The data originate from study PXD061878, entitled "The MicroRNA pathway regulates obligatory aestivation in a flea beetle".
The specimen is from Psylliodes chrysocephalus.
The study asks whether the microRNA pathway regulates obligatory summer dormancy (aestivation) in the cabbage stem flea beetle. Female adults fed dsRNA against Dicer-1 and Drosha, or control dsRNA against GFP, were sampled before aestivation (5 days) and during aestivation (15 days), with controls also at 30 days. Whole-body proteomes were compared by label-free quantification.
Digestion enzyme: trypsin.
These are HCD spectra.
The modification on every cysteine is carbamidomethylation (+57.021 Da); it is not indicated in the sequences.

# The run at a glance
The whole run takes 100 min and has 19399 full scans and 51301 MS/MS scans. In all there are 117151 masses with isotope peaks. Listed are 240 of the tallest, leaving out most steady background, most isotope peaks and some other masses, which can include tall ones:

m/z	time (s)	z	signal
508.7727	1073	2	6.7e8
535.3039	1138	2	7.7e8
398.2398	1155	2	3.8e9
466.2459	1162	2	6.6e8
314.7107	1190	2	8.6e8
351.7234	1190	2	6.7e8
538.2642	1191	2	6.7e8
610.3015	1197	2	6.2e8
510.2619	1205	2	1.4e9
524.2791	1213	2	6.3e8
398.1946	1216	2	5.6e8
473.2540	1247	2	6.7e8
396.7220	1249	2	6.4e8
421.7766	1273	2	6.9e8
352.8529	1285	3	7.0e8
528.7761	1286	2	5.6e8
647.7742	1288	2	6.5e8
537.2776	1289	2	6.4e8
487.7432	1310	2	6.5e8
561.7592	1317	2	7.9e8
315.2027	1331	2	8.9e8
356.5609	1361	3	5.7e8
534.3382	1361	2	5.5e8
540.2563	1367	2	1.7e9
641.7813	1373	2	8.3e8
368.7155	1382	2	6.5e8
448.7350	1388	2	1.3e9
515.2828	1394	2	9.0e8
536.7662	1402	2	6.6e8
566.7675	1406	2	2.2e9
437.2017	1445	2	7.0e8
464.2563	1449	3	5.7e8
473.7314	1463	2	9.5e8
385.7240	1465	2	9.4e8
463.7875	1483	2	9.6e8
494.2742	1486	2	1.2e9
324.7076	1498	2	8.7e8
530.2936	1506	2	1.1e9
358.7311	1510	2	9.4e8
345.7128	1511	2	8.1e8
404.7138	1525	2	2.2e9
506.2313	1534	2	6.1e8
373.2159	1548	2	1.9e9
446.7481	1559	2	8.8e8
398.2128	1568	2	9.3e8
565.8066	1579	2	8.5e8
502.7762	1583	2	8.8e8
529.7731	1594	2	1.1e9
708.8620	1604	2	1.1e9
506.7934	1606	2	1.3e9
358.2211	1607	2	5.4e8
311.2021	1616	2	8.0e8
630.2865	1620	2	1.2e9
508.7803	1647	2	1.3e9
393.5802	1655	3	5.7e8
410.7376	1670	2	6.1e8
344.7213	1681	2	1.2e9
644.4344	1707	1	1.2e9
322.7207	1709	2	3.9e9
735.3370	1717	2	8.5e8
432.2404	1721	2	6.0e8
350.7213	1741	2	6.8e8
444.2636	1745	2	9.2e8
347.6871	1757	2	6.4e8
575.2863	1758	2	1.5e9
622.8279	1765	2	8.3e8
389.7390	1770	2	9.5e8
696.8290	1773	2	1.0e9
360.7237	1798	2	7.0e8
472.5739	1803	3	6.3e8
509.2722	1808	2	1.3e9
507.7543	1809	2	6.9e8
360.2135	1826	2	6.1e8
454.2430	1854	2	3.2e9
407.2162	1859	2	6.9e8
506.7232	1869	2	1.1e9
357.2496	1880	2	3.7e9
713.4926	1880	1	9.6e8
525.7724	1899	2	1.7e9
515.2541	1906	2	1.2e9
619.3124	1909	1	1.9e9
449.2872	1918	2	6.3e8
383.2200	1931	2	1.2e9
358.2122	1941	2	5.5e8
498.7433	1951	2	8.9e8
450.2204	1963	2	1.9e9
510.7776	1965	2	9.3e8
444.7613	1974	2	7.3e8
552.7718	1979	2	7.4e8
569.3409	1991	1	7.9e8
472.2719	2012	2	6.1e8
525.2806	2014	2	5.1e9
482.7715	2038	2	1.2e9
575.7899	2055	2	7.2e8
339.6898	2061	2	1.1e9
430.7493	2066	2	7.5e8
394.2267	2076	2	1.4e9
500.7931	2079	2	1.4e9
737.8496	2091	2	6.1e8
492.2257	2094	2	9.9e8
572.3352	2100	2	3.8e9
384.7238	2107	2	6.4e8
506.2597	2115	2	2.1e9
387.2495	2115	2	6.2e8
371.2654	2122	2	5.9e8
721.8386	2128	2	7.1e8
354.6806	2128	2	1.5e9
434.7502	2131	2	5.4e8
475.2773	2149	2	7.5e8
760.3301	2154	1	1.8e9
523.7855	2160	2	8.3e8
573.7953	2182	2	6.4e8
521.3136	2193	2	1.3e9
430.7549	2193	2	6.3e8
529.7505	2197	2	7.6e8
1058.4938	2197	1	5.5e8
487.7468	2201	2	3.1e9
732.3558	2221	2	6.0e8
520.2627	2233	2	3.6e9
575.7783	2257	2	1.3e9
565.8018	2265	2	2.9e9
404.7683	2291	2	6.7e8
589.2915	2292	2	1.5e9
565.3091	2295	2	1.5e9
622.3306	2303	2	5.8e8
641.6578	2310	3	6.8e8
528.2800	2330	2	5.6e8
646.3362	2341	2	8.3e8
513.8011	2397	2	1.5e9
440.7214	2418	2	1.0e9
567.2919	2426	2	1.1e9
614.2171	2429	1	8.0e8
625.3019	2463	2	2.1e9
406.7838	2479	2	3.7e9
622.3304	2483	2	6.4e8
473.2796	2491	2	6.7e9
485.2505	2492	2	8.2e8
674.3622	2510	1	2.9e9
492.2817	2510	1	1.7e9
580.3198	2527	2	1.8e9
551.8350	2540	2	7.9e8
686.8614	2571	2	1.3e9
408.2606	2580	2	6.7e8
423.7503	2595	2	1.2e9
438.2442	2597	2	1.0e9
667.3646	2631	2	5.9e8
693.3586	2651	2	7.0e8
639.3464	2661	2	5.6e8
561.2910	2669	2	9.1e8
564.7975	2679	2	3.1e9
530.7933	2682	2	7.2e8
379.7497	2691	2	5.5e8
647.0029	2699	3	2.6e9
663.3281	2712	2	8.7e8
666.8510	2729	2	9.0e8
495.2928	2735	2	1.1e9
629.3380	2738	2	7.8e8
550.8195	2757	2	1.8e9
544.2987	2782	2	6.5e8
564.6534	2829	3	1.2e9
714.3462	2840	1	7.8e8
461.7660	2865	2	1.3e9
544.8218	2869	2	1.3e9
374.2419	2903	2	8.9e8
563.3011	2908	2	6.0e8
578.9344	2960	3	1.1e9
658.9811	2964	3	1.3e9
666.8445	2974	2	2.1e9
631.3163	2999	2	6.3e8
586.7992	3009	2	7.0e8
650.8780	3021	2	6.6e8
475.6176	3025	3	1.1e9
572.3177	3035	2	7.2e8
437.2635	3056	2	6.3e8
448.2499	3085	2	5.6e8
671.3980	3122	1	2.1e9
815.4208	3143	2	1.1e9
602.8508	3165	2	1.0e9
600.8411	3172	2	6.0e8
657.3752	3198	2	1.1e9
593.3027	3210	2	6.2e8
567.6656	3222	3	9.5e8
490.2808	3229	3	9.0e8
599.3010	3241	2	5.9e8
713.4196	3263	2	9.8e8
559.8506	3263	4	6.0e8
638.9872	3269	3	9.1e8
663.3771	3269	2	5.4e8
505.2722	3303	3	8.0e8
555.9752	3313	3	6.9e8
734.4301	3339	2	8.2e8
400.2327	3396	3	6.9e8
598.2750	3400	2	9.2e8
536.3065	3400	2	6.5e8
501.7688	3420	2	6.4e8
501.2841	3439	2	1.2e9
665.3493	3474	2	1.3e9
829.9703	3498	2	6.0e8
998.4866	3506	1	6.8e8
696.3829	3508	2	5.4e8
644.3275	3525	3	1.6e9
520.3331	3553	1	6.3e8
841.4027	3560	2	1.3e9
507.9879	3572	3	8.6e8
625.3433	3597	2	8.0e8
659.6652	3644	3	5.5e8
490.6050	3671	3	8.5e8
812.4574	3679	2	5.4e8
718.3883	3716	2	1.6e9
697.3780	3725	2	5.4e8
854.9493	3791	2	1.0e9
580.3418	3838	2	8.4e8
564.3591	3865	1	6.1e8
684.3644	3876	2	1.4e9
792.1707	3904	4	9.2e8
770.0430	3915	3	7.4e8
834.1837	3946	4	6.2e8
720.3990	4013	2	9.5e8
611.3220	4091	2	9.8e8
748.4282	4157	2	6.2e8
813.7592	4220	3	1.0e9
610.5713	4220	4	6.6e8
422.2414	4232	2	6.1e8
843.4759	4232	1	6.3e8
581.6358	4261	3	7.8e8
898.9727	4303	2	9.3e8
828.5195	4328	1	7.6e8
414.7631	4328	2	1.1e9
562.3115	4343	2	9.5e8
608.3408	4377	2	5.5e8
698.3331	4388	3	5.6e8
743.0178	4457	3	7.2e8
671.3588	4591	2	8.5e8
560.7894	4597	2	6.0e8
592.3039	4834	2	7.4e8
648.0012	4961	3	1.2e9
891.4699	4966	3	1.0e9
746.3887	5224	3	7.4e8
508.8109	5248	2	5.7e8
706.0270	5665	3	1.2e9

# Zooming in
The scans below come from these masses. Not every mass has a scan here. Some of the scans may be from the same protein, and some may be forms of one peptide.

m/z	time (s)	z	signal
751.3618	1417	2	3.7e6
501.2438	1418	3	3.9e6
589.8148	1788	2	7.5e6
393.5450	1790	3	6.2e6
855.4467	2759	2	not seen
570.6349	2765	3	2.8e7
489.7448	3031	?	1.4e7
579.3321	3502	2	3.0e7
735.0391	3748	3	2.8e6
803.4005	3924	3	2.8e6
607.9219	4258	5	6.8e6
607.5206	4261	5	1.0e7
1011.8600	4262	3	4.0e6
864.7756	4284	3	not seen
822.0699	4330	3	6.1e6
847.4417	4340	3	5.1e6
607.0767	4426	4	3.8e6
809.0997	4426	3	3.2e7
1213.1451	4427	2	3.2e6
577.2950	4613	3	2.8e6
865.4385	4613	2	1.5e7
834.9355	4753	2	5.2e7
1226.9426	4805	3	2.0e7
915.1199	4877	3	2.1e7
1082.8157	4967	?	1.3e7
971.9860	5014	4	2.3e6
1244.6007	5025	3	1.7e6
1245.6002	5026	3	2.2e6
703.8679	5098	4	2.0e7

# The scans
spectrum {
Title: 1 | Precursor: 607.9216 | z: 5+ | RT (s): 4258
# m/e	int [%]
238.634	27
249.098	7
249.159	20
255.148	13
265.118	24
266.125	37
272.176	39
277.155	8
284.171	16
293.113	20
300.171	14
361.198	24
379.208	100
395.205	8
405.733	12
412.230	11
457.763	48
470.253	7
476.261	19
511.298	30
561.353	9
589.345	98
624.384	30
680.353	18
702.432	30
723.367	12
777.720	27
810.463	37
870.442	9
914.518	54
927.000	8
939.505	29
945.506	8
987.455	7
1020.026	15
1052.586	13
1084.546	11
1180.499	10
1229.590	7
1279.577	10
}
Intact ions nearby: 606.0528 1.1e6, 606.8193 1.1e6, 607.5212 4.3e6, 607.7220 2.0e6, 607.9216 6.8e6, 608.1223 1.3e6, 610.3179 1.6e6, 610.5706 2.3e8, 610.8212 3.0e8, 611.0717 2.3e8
Best hit: HQIPIIYEGELTKEDDVLEWLVQHK isolated at M+3 - 0.99
Source protein: Thioredoxin domain-containing protein (PSYICH_LOCUS13822, A0A9P0DBS1)
Peak assignments: 238.634 -> b4++ | 249.098 -> b2-NH3 | 249.159 -> int(IY-CO) | 265.118 -> int(YE-CO) | 266.125 -> b2 | 272.176 -> int(WL-CO) | 277.155 -> int(IY) | 284.171 -> y2 | 293.113 -> int(YE) | 300.171 -> int(WL) | 361.198 -> b3-H2O | 379.208 -> b3 | 395.205 -> y3-NH3 | 405.733 -> y6++ | 412.230 -> y3 | 470.253 -> y7++ | 476.261 -> b4 | 511.298 -> y4 | 561.353 -> a5 | 589.345 -> b5 | 624.384 -> y5 | 680.353 -> y17+++ | 702.432 -> b6 | 723.367 -> y18+++ | 777.720 -> y19+++ | 810.463 -> y6 | 927.000 -> y15++ | 939.505 -> y7 | 1020.026 -> y17++ | 1052.586 -> y8 | 1084.546 -> y18++

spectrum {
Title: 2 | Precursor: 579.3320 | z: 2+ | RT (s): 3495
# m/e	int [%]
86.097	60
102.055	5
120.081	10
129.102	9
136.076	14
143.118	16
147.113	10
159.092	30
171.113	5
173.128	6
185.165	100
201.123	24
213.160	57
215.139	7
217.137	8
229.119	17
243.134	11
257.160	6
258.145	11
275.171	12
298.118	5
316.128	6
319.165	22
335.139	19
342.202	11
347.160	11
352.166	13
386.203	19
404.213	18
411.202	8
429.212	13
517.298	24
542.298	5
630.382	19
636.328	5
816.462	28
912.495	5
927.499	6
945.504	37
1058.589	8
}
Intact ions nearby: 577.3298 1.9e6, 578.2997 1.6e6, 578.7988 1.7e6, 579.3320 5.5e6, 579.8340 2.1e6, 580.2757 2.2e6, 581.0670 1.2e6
Best hit: VLEWLIEQK - 0.99
Source protein: a variant or close relative of Thioredoxin domain-containing protein (PSYICH_LOCUS13822, A0A9P0DBS1)
Peak assignments: 86.097 -> Imm-L/I | 102.055 -> Imm-E | 129.102 -> y1-H2O | 147.113 -> y1 | 159.092 -> Imm-W | 185.165 -> a2 | 213.160 -> b2 | 215.139 -> int(LE-CO) | 243.134 -> int(LE) | 257.160 -> y2-H2O | 258.145 -> y2-NH3 | 275.171 -> y2 | 298.118 -> int(EW-H2O) | 316.128 -> int(EW) | 342.202 -> b3 | 386.203 -> y3-H2O | 404.213 -> y3 | 411.202 -> int(LEW-H2O) | 429.212 -> int(LEW) | 517.298 -> y4 | 542.298 -> int(LEWL) | 630.382 -> y5 | 816.462 -> y6 | 927.499 -> y7-H2O | 945.504 -> y7 | 1058.589 -> y8

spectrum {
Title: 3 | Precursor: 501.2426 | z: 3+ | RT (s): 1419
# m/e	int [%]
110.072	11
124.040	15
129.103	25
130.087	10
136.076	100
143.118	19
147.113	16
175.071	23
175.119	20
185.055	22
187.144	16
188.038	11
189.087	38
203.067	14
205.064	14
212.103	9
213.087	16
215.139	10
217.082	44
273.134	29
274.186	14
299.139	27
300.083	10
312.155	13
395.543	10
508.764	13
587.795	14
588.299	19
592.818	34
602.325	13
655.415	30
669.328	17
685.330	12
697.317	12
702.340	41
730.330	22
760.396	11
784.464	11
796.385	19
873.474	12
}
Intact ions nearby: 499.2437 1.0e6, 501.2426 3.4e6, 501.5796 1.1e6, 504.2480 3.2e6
Best hit: DSDPDVIENVDRK - 0.90
Source protein: Thioredoxin domain-containing protein (PSYICH_LOCUS13822, A0A9P0DBS1)
Peak assignments: 129.103 -> y1-H2O | 130.087 -> y1-NH3 | 147.113 -> y1 | 175.071 -> a2 | 185.055 -> b2-H2O | 203.067 -> b2 | 300.083 -> b3-H2O | 592.818 -> y10++ | 685.330 -> y12-NH3++ | 760.396 -> y6 | 873.474 -> y7

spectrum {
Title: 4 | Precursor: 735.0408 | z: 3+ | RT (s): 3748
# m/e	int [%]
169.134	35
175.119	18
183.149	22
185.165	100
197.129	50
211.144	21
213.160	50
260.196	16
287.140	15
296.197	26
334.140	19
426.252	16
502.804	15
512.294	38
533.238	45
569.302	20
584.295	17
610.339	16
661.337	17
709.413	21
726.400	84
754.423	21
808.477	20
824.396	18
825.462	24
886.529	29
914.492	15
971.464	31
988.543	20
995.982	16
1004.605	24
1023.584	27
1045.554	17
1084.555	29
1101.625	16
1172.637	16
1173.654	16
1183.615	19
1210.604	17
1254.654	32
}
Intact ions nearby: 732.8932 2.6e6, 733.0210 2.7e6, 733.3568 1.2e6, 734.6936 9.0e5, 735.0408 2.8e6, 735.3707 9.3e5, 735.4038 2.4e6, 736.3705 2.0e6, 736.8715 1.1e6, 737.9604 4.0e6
Best hit: IVEETDYVAVLFYKPECK - 0.90
Source protein: a variant or close relative of Thioredoxin domain-containing protein (PSYICH_LOCUS13822, A0A9P0DBS1)
Peak assignments: 185.165 -> a2 | 213.160 -> b2 | 533.238 -> y4 | 661.337 -> y5 | 824.396 -> y6 | 971.464 -> y7 | 995.982 -> y16++ | 1084.555 -> y8 | 1183.615 -> y9 | 1254.654 -> y10
Probably mixed in: EGFLHEAILEALK [z=2] - 260.196 -> y2 | 334.140 -> b3 | 886.529 -> y8 | 1023.584 -> y9 | 1210.604 -> b11

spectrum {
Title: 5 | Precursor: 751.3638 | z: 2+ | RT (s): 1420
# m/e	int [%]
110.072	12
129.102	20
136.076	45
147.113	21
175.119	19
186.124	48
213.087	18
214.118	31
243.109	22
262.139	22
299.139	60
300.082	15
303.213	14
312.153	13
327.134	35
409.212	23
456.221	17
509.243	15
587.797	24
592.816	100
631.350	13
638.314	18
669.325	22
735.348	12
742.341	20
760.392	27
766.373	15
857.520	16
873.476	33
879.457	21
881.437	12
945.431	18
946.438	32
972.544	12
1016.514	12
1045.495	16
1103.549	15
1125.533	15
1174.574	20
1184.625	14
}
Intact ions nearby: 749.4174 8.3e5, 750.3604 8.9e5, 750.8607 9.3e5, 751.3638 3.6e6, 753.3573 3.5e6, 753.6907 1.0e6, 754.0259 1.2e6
The same neutral mass as scan 3, at another charge and at about the same time. The peaks in common include scan 3's y1, y6, y7 and y10++.
Best hit: DSDPDVIENVDRK - 0.98
Source protein: Thioredoxin domain-containing protein (PSYICH_LOCUS13822, A0A9P0DBS1)
Peak assignments: 129.102 -> y1-H2O | 147.113 -> y1 | 300.082 -> b3-H2O | 303.213 -> y2 | 312.153 -> int(PDV) | 592.816 -> y10++ | 631.350 -> y5 | 760.392 -> y6 | 873.476 -> y7 | 972.544 -> y8 | 1184.625 -> y10
Probably mixed in: YYASHIQTQFDK [z=2] - 262.139 -> y2 | 327.134 -> b2 | 638.314 -> y5 | 735.348 -> b6 | 766.373 -> y6 | 879.457 -> y7 | 1016.514 -> y8 | 1103.549 -> y9 | 1174.574 -> y10

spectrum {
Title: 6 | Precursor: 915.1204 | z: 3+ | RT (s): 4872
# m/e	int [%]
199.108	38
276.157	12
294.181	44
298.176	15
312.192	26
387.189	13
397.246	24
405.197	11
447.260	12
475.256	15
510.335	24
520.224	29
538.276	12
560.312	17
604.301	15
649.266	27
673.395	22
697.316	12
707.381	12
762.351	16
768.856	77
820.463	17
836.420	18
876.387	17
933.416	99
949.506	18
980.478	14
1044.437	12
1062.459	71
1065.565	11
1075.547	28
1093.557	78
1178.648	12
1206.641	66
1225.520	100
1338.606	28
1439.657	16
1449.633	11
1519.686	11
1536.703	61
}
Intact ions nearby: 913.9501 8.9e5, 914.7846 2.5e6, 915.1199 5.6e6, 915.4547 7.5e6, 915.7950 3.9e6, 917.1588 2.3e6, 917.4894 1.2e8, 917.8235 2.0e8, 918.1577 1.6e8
Best hit: IPSLVYFESGIPTLYEGNLEDEEK isolated at M+1 - 0.98
Source protein: Thioredoxin domain-containing protein (PSYICH_LOCUS13822, A0A9P0DBS1)
Peak assignments: 199.108 -> int(PT) | 276.157 -> y2 | 294.181 -> int(IPT-H2O) | 298.176 -> b3 | 312.192 -> int(IPT) | 387.189 -> y3-H2O | 397.246 -> int(PSLV) | 405.197 -> y3 | 475.256 -> int(PTLY) | 510.335 -> b5 | 520.224 -> y4 | 560.312 -> int(PSLVY) | 604.301 -> int(PTLYE) | 649.266 -> y5 | 673.395 -> b6 | 707.381 -> int(PSLVYF) | 762.351 -> y6 | 768.856 -> y13++ | 820.463 -> b7 | 876.387 -> y7 | 933.416 -> y8 | 949.506 -> b8 | 1044.437 -> y9-H2O | 1062.459 -> y9 | 1065.565 -> a10 | 1075.547 -> b10-H2O | 1093.557 -> b10 | 1178.648 -> a11 | 1206.641 -> b11 | 1225.520 -> y10 | 1338.606 -> y11 | 1439.657 -> y12 | 1519.686 -> y13-NH3 | 1536.703 -> y13

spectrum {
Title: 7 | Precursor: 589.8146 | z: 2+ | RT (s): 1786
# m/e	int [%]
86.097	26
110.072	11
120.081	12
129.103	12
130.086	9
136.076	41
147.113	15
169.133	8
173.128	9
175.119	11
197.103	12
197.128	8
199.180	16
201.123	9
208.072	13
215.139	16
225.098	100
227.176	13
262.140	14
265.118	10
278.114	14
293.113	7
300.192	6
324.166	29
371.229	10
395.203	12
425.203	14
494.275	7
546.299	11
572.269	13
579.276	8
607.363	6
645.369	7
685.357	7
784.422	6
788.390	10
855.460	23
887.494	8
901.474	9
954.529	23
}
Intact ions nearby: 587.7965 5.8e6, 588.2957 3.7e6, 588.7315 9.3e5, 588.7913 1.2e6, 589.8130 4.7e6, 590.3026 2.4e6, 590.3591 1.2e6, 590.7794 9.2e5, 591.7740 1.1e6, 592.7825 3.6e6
Best hit: SHVAVLFYDK - 0.99
Source protein: Thioredoxin domain-containing protein (PSYICH_LOCUS13822, A0A9P0DBS1)
Peak assignments: 86.097 -> Imm-L/I | 110.072 -> Imm-H | 120.081 -> Imm-F | 129.103 -> y1-H2O | 130.086 -> y1-NH3 | 136.076 -> Imm-Y | 147.113 -> y1 | 197.103 -> a2 | 225.098 -> b2 | 262.140 -> y2 | 324.166 -> b3 | 395.203 -> b4 | 425.203 -> y3 | 494.275 -> b5 | 546.299 -> y9++ | 572.269 -> y4 | 685.357 -> y5 | 784.422 -> y6 | 855.460 -> y7 | 954.529 -> y8

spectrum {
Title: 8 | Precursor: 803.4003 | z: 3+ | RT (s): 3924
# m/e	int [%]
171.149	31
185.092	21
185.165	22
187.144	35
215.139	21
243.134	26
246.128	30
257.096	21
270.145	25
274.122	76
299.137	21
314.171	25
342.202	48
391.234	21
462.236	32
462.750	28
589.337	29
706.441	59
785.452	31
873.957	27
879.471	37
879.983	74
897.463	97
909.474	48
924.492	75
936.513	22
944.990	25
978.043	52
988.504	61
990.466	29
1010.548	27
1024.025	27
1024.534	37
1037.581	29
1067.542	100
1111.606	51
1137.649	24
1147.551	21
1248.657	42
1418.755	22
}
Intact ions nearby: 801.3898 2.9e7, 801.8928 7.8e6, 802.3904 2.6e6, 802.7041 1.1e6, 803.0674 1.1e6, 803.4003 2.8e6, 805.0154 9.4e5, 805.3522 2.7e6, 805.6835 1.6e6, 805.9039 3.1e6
Best hit: ICSASAAAEQGLHTLPALMYFR isolated at M+1 - 0.99
Source protein: Thioredoxin domain-containing protein (PSYICH_LOCUS13822, A0A9P0DBS1)
Peak assignments: 187.144 -> int(TL-CO) | 215.139 -> int(TL) | 243.134 -> y3++ | 246.128 -> a2 | 274.122 -> b2 | 873.957 -> y15++ | 897.463 -> y7 | 909.474 -> y16++ | 944.990 -> y17++ | 988.504 -> y18++ | 1010.548 -> y8 | 1024.025 -> y19++ | 1024.534 -> y19++ M+1 | 1067.542 -> y20++ | 1111.606 -> y9 | 1147.551 -> y21++ | 1248.657 -> y10 | 1418.755 -> y12

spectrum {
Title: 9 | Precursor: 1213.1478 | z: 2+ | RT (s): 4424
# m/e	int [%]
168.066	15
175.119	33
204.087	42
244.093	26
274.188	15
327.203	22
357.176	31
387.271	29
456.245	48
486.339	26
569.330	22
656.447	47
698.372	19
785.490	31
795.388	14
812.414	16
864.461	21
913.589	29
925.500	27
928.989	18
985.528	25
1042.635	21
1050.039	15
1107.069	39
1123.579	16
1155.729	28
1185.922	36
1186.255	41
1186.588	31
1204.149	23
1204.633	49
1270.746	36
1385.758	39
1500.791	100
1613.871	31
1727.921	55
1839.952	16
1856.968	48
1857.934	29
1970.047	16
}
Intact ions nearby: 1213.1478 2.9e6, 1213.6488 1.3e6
Best hit: VLNELENIDDDLEKEGIVIVR - 0.99
Source protein: Thioredoxin domain-containing protein (PSYICH_LOCUS13822, A0A9P0DBS1)
Peak assignments: 175.119 -> y1 | 244.093 -> int(NE) | 274.188 -> y2 | 327.203 -> b3 | 357.176 -> int(LNE) | 387.271 -> y3 | 456.245 -> b4 | 486.339 -> y4 | 569.330 -> b5 | 656.447 -> y6 | 698.372 -> b6 | 785.490 -> y7 | 795.388 -> b7-NH3 | 812.414 -> b7 | 864.461 -> y15++ | 913.589 -> y8 | 925.500 -> b8 | 928.989 -> y16++ | 985.528 -> y17++ | 1042.635 -> y9 | 1050.039 -> y18++ | 1107.069 -> y19++ | 1204.149 -> p-H2O++ | 1204.633 -> p-NH3++ | 1270.746 -> y11 | 1385.758 -> y12 | 1500.791 -> y13 | 1613.871 -> y14 | 1727.921 -> y15 | 1839.952 -> y16-NH3 | 1856.968 -> y16 | 1970.047 -> y17

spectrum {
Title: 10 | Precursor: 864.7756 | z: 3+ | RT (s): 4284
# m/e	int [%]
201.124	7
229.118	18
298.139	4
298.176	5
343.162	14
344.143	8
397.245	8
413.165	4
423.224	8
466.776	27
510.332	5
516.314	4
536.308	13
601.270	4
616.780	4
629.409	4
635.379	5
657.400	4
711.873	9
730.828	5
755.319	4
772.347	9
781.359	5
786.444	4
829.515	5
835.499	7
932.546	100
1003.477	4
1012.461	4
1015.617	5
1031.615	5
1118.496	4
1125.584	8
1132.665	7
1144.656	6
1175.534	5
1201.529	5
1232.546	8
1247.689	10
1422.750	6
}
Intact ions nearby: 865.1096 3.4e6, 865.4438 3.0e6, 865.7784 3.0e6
Best hit: IDNPDEAKEYGIDTVPSLVLFEK - 0.99
Source protein: Thioredoxin domain-containing protein (PSYICH_LOCUS13822, A0A9P0DBS1)
Peak assignments: 201.124 -> a2 | 229.118 -> b2 | 298.176 -> int(TVP) | 343.162 -> b3 | 397.245 -> int(VPSL) | 413.165 -> int(PDEA) | 423.224 -> y3 | 466.776 -> y8++ | 510.332 -> int(PSLVL) | 516.314 -> y9++ | 536.308 -> y4 | 616.780 -> b11++ | 635.379 -> y5 | 657.400 -> int(PSLVLF) | 730.828 -> b13++ | 755.319 -> b7 | 772.347 -> b14-H2O++ | 781.359 -> b14++ | 835.499 -> y7 | 932.546 -> y8 | 1012.461 -> b9 | 1031.615 -> y9 | 1125.584 -> y20++ | 1132.665 -> y10 | 1175.534 -> b10 | 1232.546 -> b11 | 1247.689 -> y11

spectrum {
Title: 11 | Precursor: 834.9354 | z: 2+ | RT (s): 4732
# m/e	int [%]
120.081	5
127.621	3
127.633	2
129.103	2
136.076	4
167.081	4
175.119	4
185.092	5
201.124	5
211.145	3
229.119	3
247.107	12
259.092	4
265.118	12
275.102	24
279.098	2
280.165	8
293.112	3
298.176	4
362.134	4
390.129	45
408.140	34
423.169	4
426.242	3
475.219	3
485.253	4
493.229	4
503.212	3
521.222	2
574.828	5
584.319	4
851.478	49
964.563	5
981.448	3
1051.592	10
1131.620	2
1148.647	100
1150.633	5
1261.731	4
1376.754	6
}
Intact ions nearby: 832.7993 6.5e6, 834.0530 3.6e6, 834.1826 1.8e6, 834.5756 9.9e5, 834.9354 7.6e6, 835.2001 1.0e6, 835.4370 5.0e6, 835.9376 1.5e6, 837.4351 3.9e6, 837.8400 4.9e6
Best hit: EYDLPSLPAVVFYR - 0.99
Source protein: Thioredoxin domain-containing protein (PSYICH_LOCUS13822, A0A9P0DBS1)
Peak assignments: 120.081 -> Imm-F | 136.076 -> Imm-Y | 167.081 -> int(PS-H2O) | 175.119 -> y1 | 185.092 -> int(PS) | 201.124 -> int(SL) | 211.145 -> int(LP) | 229.119 -> int(DL) | 265.118 -> a2 | 275.102 -> b2-H2O | 279.098 -> int(YD) | 280.165 -> int(LPS-H2O) | 293.112 -> b2 | 298.176 -> int(LPS) | 390.129 -> b3-H2O | 408.140 -> b3 | 426.242 -> y7++ | 485.253 -> y3 | 493.229 -> a4 | 503.212 -> b4-H2O | 521.222 -> b4 | 574.828 -> y10++ | 584.319 -> y4 | 851.478 -> y7 | 964.563 -> y8 | 1051.592 -> y9 | 1131.620 -> y10-NH3 | 1148.647 -> y10 | 1261.731 -> y11 | 1376.754 -> y12

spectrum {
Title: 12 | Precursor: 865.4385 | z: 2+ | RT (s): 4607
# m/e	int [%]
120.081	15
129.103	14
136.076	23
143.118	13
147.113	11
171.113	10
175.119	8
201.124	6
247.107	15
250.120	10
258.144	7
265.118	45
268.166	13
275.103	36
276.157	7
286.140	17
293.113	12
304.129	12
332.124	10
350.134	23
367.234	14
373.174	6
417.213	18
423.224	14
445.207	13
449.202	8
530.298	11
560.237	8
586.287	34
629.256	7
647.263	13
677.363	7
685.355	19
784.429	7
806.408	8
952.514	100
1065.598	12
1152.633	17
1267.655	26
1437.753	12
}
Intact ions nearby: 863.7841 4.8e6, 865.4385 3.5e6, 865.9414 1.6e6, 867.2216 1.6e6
Best hit: EYGLDSLPAVVYFEK - 0.99
Source protein: Thioredoxin domain-containing protein (PSYICH_LOCUS13822, A0A9P0DBS1)
Peak assignments: 120.081 -> Imm-F | 129.103 -> y1-H2O | 136.076 -> Imm-Y | 143.118 -> int(GL-CO) | 147.113 -> y1 | 171.113 -> int(GL) | 201.124 -> int(SL) | 258.144 -> y2-H2O | 265.118 -> a2 | 268.166 -> int(PAV) | 275.103 -> b2-H2O | 276.157 -> y2 | 286.140 -> int(GLD) | 293.113 -> b2 | 332.124 -> b3-H2O | 350.134 -> b3 | 367.234 -> int(PAVV) | 373.174 -> int(GLDS) | 423.224 -> y3 | 445.207 -> b4-H2O | 449.202 -> int(YGLD) | 530.298 -> int(PAVVY) | 560.237 -> b5-H2O | 586.287 -> y4 | 647.263 -> b6-H2O | 677.363 -> int(PAVVYF) | 685.355 -> y5 | 784.429 -> y6 | 952.514 -> y8 | 1065.598 -> y9 | 1152.633 -> y10 | 1267.655 -> y11 | 1437.753 -> y13

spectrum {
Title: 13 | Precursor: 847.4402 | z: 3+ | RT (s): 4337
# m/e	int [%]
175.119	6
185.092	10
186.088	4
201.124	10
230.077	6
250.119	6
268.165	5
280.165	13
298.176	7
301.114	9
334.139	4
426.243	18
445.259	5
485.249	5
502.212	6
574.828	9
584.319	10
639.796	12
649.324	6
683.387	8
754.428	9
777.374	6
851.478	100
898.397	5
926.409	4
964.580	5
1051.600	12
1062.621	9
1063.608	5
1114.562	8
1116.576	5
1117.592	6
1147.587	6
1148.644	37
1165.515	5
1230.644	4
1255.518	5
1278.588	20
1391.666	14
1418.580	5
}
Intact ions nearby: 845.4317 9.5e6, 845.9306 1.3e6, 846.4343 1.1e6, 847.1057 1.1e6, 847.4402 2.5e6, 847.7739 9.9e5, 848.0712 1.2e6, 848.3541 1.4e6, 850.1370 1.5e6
Best hit: ISDEGIQKEYDLPSLPAVVFYR isolated at M+1 - 0.99
Source protein: Thioredoxin domain-containing protein (PSYICH_LOCUS13822, A0A9P0DBS1)
Peak assignments: 175.119 -> y1 | 185.092 -> int(PS) | 201.124 -> b2 | 268.165 -> int(PAV) | 280.165 -> int(LPS-H2O) | 298.176 -> int(LPS) | 426.243 -> y7++ | 485.249 -> y3 | 502.212 -> b5 | 574.828 -> y10++ | 584.319 -> y4 | 639.796 -> b11++ | 683.387 -> y5 | 754.428 -> y6 | 851.478 -> y7 | 1051.600 -> y9 | 1148.644 -> y10 | 1278.588 -> b11 | 1391.666 -> b12

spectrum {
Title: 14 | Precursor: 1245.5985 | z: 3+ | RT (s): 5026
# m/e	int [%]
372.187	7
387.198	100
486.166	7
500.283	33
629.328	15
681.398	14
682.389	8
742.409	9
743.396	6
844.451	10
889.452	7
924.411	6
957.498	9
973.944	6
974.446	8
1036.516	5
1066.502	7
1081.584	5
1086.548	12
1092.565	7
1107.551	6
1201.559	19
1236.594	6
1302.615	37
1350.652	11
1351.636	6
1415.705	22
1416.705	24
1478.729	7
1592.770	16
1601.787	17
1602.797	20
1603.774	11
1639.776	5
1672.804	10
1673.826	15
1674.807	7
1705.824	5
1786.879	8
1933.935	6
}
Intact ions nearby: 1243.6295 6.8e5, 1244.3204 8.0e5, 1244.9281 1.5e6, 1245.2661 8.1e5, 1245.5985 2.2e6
Best hit: NKEPLVYTGDIEDEDEVLAWLTDENTLEIPDR isolated at M+3 - 0.99
Source protein: Thioredoxin domain-containing protein (PSYICH_LOCUS13822, A0A9P0DBS1)
Peak assignments: 372.187 -> b3 | 387.198 -> y3 | 500.283 -> y4 | 629.328 -> y5 | 681.398 -> b6 | 742.409 -> y6 | 844.451 -> b7 | 924.411 -> b16++ | 957.498 -> y8 | 973.944 -> b17++ | 974.446 -> b17++ M+1 | 1086.548 -> y9 | 1201.559 -> y10 | 1302.615 -> y11 | 1415.705 -> y12 | 1416.705 -> y12 M+1 | 1601.787 -> y13 | 1602.797 -> y13 M+1 | 1603.774 -> b14 | 1672.804 -> y14

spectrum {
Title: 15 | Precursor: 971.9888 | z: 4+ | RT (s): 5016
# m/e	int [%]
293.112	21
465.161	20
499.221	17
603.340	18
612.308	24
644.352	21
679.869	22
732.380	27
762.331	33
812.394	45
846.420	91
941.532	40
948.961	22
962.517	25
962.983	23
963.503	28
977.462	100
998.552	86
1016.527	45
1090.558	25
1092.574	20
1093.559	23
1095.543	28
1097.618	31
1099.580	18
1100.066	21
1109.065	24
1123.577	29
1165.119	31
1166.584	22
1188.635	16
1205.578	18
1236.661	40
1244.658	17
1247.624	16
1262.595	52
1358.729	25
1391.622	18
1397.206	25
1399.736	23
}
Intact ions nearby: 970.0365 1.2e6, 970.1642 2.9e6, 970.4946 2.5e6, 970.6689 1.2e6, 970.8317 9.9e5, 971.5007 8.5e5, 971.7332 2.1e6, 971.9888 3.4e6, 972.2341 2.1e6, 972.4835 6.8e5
Best hit: EFGIDHLPTLIYFEDKIPSIYEGDLMNEDEVLK isolated at M+2 - 0.90
Source protein: Thioredoxin domain-containing protein (PSYICH_LOCUS13822, A0A9P0DBS1)
Peak assignments: 293.112 -> int(YE) | 465.161 -> int(YEGD) | 603.340 -> y5 | 732.380 -> y6 | 812.394 -> b7 | 846.420 -> y7 | 977.462 -> y8 | 1016.527 -> b17++ | 1090.558 -> y9 | 1095.543 -> y19-H2O++ | 1099.580 -> b19-H2O++ | 1100.066 -> b19-NH3++ | 1123.577 -> b10 | 1165.119 -> b20++ | 1205.578 -> y10 | 1236.661 -> b11 | 1262.595 -> y11 | 1391.622 -> y12 | 1397.206 -> b24++ | 1399.736 -> b12

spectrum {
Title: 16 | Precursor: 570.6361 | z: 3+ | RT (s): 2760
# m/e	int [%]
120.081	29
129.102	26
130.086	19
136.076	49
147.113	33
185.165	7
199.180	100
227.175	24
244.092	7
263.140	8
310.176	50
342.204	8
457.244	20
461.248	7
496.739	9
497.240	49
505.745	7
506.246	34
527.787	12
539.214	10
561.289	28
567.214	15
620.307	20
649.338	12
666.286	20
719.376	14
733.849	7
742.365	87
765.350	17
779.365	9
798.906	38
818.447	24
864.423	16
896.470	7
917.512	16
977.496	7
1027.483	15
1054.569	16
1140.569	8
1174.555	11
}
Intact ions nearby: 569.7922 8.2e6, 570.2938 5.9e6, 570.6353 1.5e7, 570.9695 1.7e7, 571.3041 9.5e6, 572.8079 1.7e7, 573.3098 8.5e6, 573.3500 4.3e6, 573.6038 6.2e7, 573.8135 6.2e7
Best hit: ILGENEHVVVYFYK - 0.99
Source protein: Thioredoxin domain-containing protein (PSYICH_LOCUS13822, A0A9P0DBS1)
Peak assignments: 120.081 -> Imm-F | 129.102 -> y1-H2O | 130.086 -> y1-NH3 | 136.076 -> Imm-Y | 147.113 -> y1 | 199.180 -> a2 | 227.175 -> b2 | 244.092 -> int(EN) | 263.140 -> int(VY) | 310.176 -> y2 | 457.244 -> y3 | 527.787 -> y8++ | 620.307 -> y4 | 649.338 -> y10++ | 719.376 -> y5 | 733.849 -> y12-NH3++ | 742.365 -> y12++ | 798.906 -> y13++ | 818.447 -> y6 | 917.512 -> y7 | 1054.569 -> y8

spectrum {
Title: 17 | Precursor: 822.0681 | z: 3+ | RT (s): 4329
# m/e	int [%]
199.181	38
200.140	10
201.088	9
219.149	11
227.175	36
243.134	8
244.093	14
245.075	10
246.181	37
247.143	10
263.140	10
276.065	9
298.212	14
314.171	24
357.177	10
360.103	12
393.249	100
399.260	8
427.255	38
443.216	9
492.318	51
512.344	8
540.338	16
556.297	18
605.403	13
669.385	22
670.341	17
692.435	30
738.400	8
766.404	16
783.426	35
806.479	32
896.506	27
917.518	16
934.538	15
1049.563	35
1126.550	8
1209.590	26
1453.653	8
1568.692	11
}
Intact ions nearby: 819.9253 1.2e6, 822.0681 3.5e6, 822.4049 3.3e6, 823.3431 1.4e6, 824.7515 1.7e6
Best hit: ILAELENIDDECDQNSIVFVK - 0.99
Source protein: Thioredoxin domain-containing protein (PSYICH_LOCUS13822, A0A9P0DBS1)
Peak assignments: 199.181 -> a2 | 201.088 -> int(AE) | 219.149 -> int(VF-CO) | 227.175 -> b2 | 243.134 -> int(EL) | 244.093 -> int(EN) | 245.075 -> int(DE) | 246.181 -> y2 | 247.143 -> int(VF) | 276.065 -> int(CD) | 298.212 -> b3 | 314.171 -> int(LAE) | 357.177 -> int(LEN) | 360.103 -> int(DDE) | 393.249 -> y3 | 399.260 -> a4 | 427.255 -> b4 | 443.216 -> int(AELE) | 492.318 -> y4 | 512.344 -> a5 | 540.338 -> b5 | 605.403 -> y5 | 669.385 -> b6 | 692.435 -> y6 | 766.404 -> b7-NH3 | 783.426 -> b7 | 806.479 -> y7 | 896.506 -> b8 | 917.518 -> y8-NH3 | 934.538 -> y8 | 1049.563 -> y9 | 1209.590 -> y10 | 1453.653 -> y12 | 1568.692 -> y13

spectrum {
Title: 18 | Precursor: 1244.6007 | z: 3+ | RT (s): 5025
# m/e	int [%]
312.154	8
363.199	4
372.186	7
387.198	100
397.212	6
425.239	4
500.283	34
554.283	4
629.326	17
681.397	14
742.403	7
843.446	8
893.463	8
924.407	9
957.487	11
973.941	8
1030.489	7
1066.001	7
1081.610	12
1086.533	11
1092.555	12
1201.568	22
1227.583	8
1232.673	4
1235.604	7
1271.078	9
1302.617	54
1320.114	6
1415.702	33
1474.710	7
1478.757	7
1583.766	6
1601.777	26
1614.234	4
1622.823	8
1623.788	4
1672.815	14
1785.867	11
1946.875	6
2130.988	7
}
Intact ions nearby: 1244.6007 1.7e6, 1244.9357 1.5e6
Best hit: NKEPLVYTGDIEDEDEVLAWLTDENTLEIPDR - 0.99
Source protein: Thioredoxin domain-containing protein (PSYICH_LOCUS13822, A0A9P0DBS1)
Peak assignments: 363.199 -> y6-NH3++ | 372.186 -> b3 | 387.198 -> y3 | 500.283 -> y4 | 629.326 -> y5 | 681.397 -> b6 | 742.403 -> y6 | 843.446 -> y7 | 893.463 -> y15++ | 924.407 -> b16++ | 957.487 -> y8 | 973.941 -> b17++ | 1030.489 -> b18++ | 1066.001 -> b19++ | 1086.533 -> y9 | 1201.568 -> y10 | 1302.617 -> y11 | 1415.702 -> y12 | 1474.710 -> b13 | 1583.766 -> y13-H2O | 1601.777 -> y13 | 1623.788 -> y28-NH3++ | 1672.815 -> y14 | 1785.867 -> y15 | 1946.875 -> b17 | 2130.988 -> b19

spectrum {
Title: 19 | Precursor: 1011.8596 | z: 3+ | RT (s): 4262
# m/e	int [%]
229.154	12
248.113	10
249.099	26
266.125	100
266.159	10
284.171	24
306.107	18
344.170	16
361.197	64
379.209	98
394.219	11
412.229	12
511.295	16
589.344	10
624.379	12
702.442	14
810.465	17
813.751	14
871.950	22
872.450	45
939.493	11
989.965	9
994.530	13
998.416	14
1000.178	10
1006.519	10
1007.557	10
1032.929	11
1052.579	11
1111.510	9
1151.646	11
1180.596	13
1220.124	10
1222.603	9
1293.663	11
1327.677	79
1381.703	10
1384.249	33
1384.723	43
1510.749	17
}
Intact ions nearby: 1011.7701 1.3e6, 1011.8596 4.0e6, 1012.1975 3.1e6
Best hit: HQIPIIYEGELTKEDDVLEWLVQHK isolated at M+1 - 0.99
Source protein: Thioredoxin domain-containing protein (PSYICH_LOCUS13822, A0A9P0DBS1)
Peak assignments: 248.113 -> b2-H2O | 249.099 -> b2-NH3 | 266.125 -> b2 | 266.159 -> y2-H2O | 284.171 -> y2 | 361.197 -> b3-H2O | 379.209 -> b3 | 394.219 -> y3-H2O | 412.229 -> y3 | 511.295 -> y4 | 589.344 -> b5 | 624.379 -> y5 | 702.442 -> b6 | 810.465 -> y6 | 939.493 -> y7 | 994.530 -> b8 | 1052.579 -> y8 | 1151.646 -> y9 | 1180.596 -> b10 | 1222.603 -> y20++ | 1293.663 -> b11 | 1327.677 -> y22++ | 1381.703 -> y11 | 1384.249 -> y23++ | 1510.749 -> y12

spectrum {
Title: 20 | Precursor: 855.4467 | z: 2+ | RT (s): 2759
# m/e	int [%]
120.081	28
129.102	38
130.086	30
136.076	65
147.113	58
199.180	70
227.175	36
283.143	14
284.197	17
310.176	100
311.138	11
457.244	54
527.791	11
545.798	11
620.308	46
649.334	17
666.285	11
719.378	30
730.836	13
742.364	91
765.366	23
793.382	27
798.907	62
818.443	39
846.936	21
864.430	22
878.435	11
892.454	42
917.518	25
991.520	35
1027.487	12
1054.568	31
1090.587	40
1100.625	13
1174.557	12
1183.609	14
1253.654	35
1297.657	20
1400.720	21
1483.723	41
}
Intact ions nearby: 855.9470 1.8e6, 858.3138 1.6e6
Same neutral mass as scan 16, in a different charge state and at about the same time. Recurring here: scan 16's y5, y6, y7, y8, y8++, y10++, y12++ and y13++.
Best hit: ILGENEHVVVYFYK - 0.99
Source protein: Thioredoxin domain-containing protein (PSYICH_LOCUS13822, A0A9P0DBS1)
Peak assignments: 120.081 -> Imm-F | 129.102 -> y1-H2O | 130.086 -> y1-NH3 | 136.076 -> Imm-Y | 147.113 -> y1 | 199.180 -> a2 | 227.175 -> b2 | 283.143 -> int(YF-CO) | 284.197 -> b3 | 310.176 -> y2 | 311.138 -> int(YF) | 457.244 -> y3 | 527.791 -> y8++ | 545.798 -> b10++ | 620.308 -> y4 | 649.334 -> y10++ | 719.378 -> y5 | 742.364 -> y12++ | 793.382 -> b7 | 798.907 -> y13++ | 818.443 -> y6 | 846.936 -> p-NH3++ | 892.454 -> b8 | 917.518 -> y7 | 991.520 -> b9 | 1054.568 -> y8 | 1090.587 -> b10 | 1183.609 -> y9 | 1253.654 -> b11 | 1297.657 -> y10 | 1400.720 -> b12 | 1483.723 -> y12

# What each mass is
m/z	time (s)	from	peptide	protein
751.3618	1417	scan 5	DSDPDVIENVDRK	Thioredoxin domain-containing protein (A0A9P0DBS1)
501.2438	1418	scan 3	DSDPDVIENVDRK	Thioredoxin domain-containing protein (A0A9P0DBS1)
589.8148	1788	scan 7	SHVAVLFYDK	Thioredoxin domain-containing protein (A0A9P0DBS1)
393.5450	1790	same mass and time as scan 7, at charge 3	SHVAVLFYDK	Thioredoxin domain-containing protein (A0A9P0DBS1)
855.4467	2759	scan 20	ILGENEHVVVYFYK	Thioredoxin domain-containing protein (A0A9P0DBS1)
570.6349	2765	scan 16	ILGENEHVVVYFYK	Thioredoxin domain-containing protein (A0A9P0DBS1)
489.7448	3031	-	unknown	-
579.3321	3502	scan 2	VLEWLIEQK	a variant or close relative of Thioredoxin domain-containing protein (A0A9P0DBS1)
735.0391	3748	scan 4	IVEETDYVAVLFYKPECK	a variant or close relative of Thioredoxin domain-containing protein (A0A9P0DBS1)
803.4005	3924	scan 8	ICSASAAAEQGLHTLPALMYFR isolated at M+1	Thioredoxin domain-containing protein (A0A9P0DBS1)
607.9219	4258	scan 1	HQIPIIYEGELTKEDDVLEWLVQHK isolated at M+3	Thioredoxin domain-containing protein (A0A9P0DBS1)
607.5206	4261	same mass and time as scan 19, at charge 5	HQIPIIYEGELTKEDDVLEWLVQHK isolated at M+1	Thioredoxin domain-containing protein (A0A9P0DBS1)
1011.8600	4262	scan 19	HQIPIIYEGELTKEDDVLEWLVQHK isolated at M+1	Thioredoxin domain-containing protein (A0A9P0DBS1)
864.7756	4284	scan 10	IDNPDEAKEYGIDTVPSLVLFEK	Thioredoxin domain-containing protein (A0A9P0DBS1)
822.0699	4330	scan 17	ILAELENIDDECDQNSIVFVK	Thioredoxin domain-containing protein (A0A9P0DBS1)
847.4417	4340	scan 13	ISDEGIQKEYDLPSLPAVVFYR isolated at M+1	Thioredoxin domain-containing protein (A0A9P0DBS1)
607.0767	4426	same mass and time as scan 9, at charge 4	VLNELENIDDDLEKEGIVIVR	Thioredoxin domain-containing protein (A0A9P0DBS1)
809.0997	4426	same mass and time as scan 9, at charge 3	VLNELENIDDDLEKEGIVIVR	Thioredoxin domain-containing protein (A0A9P0DBS1)
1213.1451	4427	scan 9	VLNELENIDDDLEKEGIVIVR	Thioredoxin domain-containing protein (A0A9P0DBS1)
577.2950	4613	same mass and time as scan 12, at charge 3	EYGLDSLPAVVYFEK	Thioredoxin domain-containing protein (A0A9P0DBS1)
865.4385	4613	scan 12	EYGLDSLPAVVYFEK	Thioredoxin domain-containing protein (A0A9P0DBS1)
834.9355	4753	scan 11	EYDLPSLPAVVFYR	Thioredoxin domain-containing protein (A0A9P0DBS1)
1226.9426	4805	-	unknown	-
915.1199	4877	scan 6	IPSLVYFESGIPTLYEGNLEDEEK isolated at M+1	Thioredoxin domain-containing protein (A0A9P0DBS1)
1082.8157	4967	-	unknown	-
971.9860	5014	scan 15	EFGIDHLPTLIYFEDKIPSIYEGDLMNEDEVLK isolated at M+2	Thioredoxin domain-containing protein (A0A9P0DBS1)
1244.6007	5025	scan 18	NKEPLVYTGDIEDEDEVLAWLTDENTLEIPDR	Thioredoxin domain-containing protein (A0A9P0DBS1)
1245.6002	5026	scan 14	NKEPLVYTGDIEDEDEVLAWLTDENTLEIPDR isolated at M+3	Thioredoxin domain-containing protein (A0A9P0DBS1)
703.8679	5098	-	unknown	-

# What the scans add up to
- Scans 1, 2, 3, 4, 5, 6, 7, 8, 9, 10, 11, 12, 13, 14, 15, 16, 17, 18, 19 and 20: 16 peptides of Thioredoxin domain-containing protein (PSYICH_LOCUS13822, A0A9P0DBS1) or of its close relatives.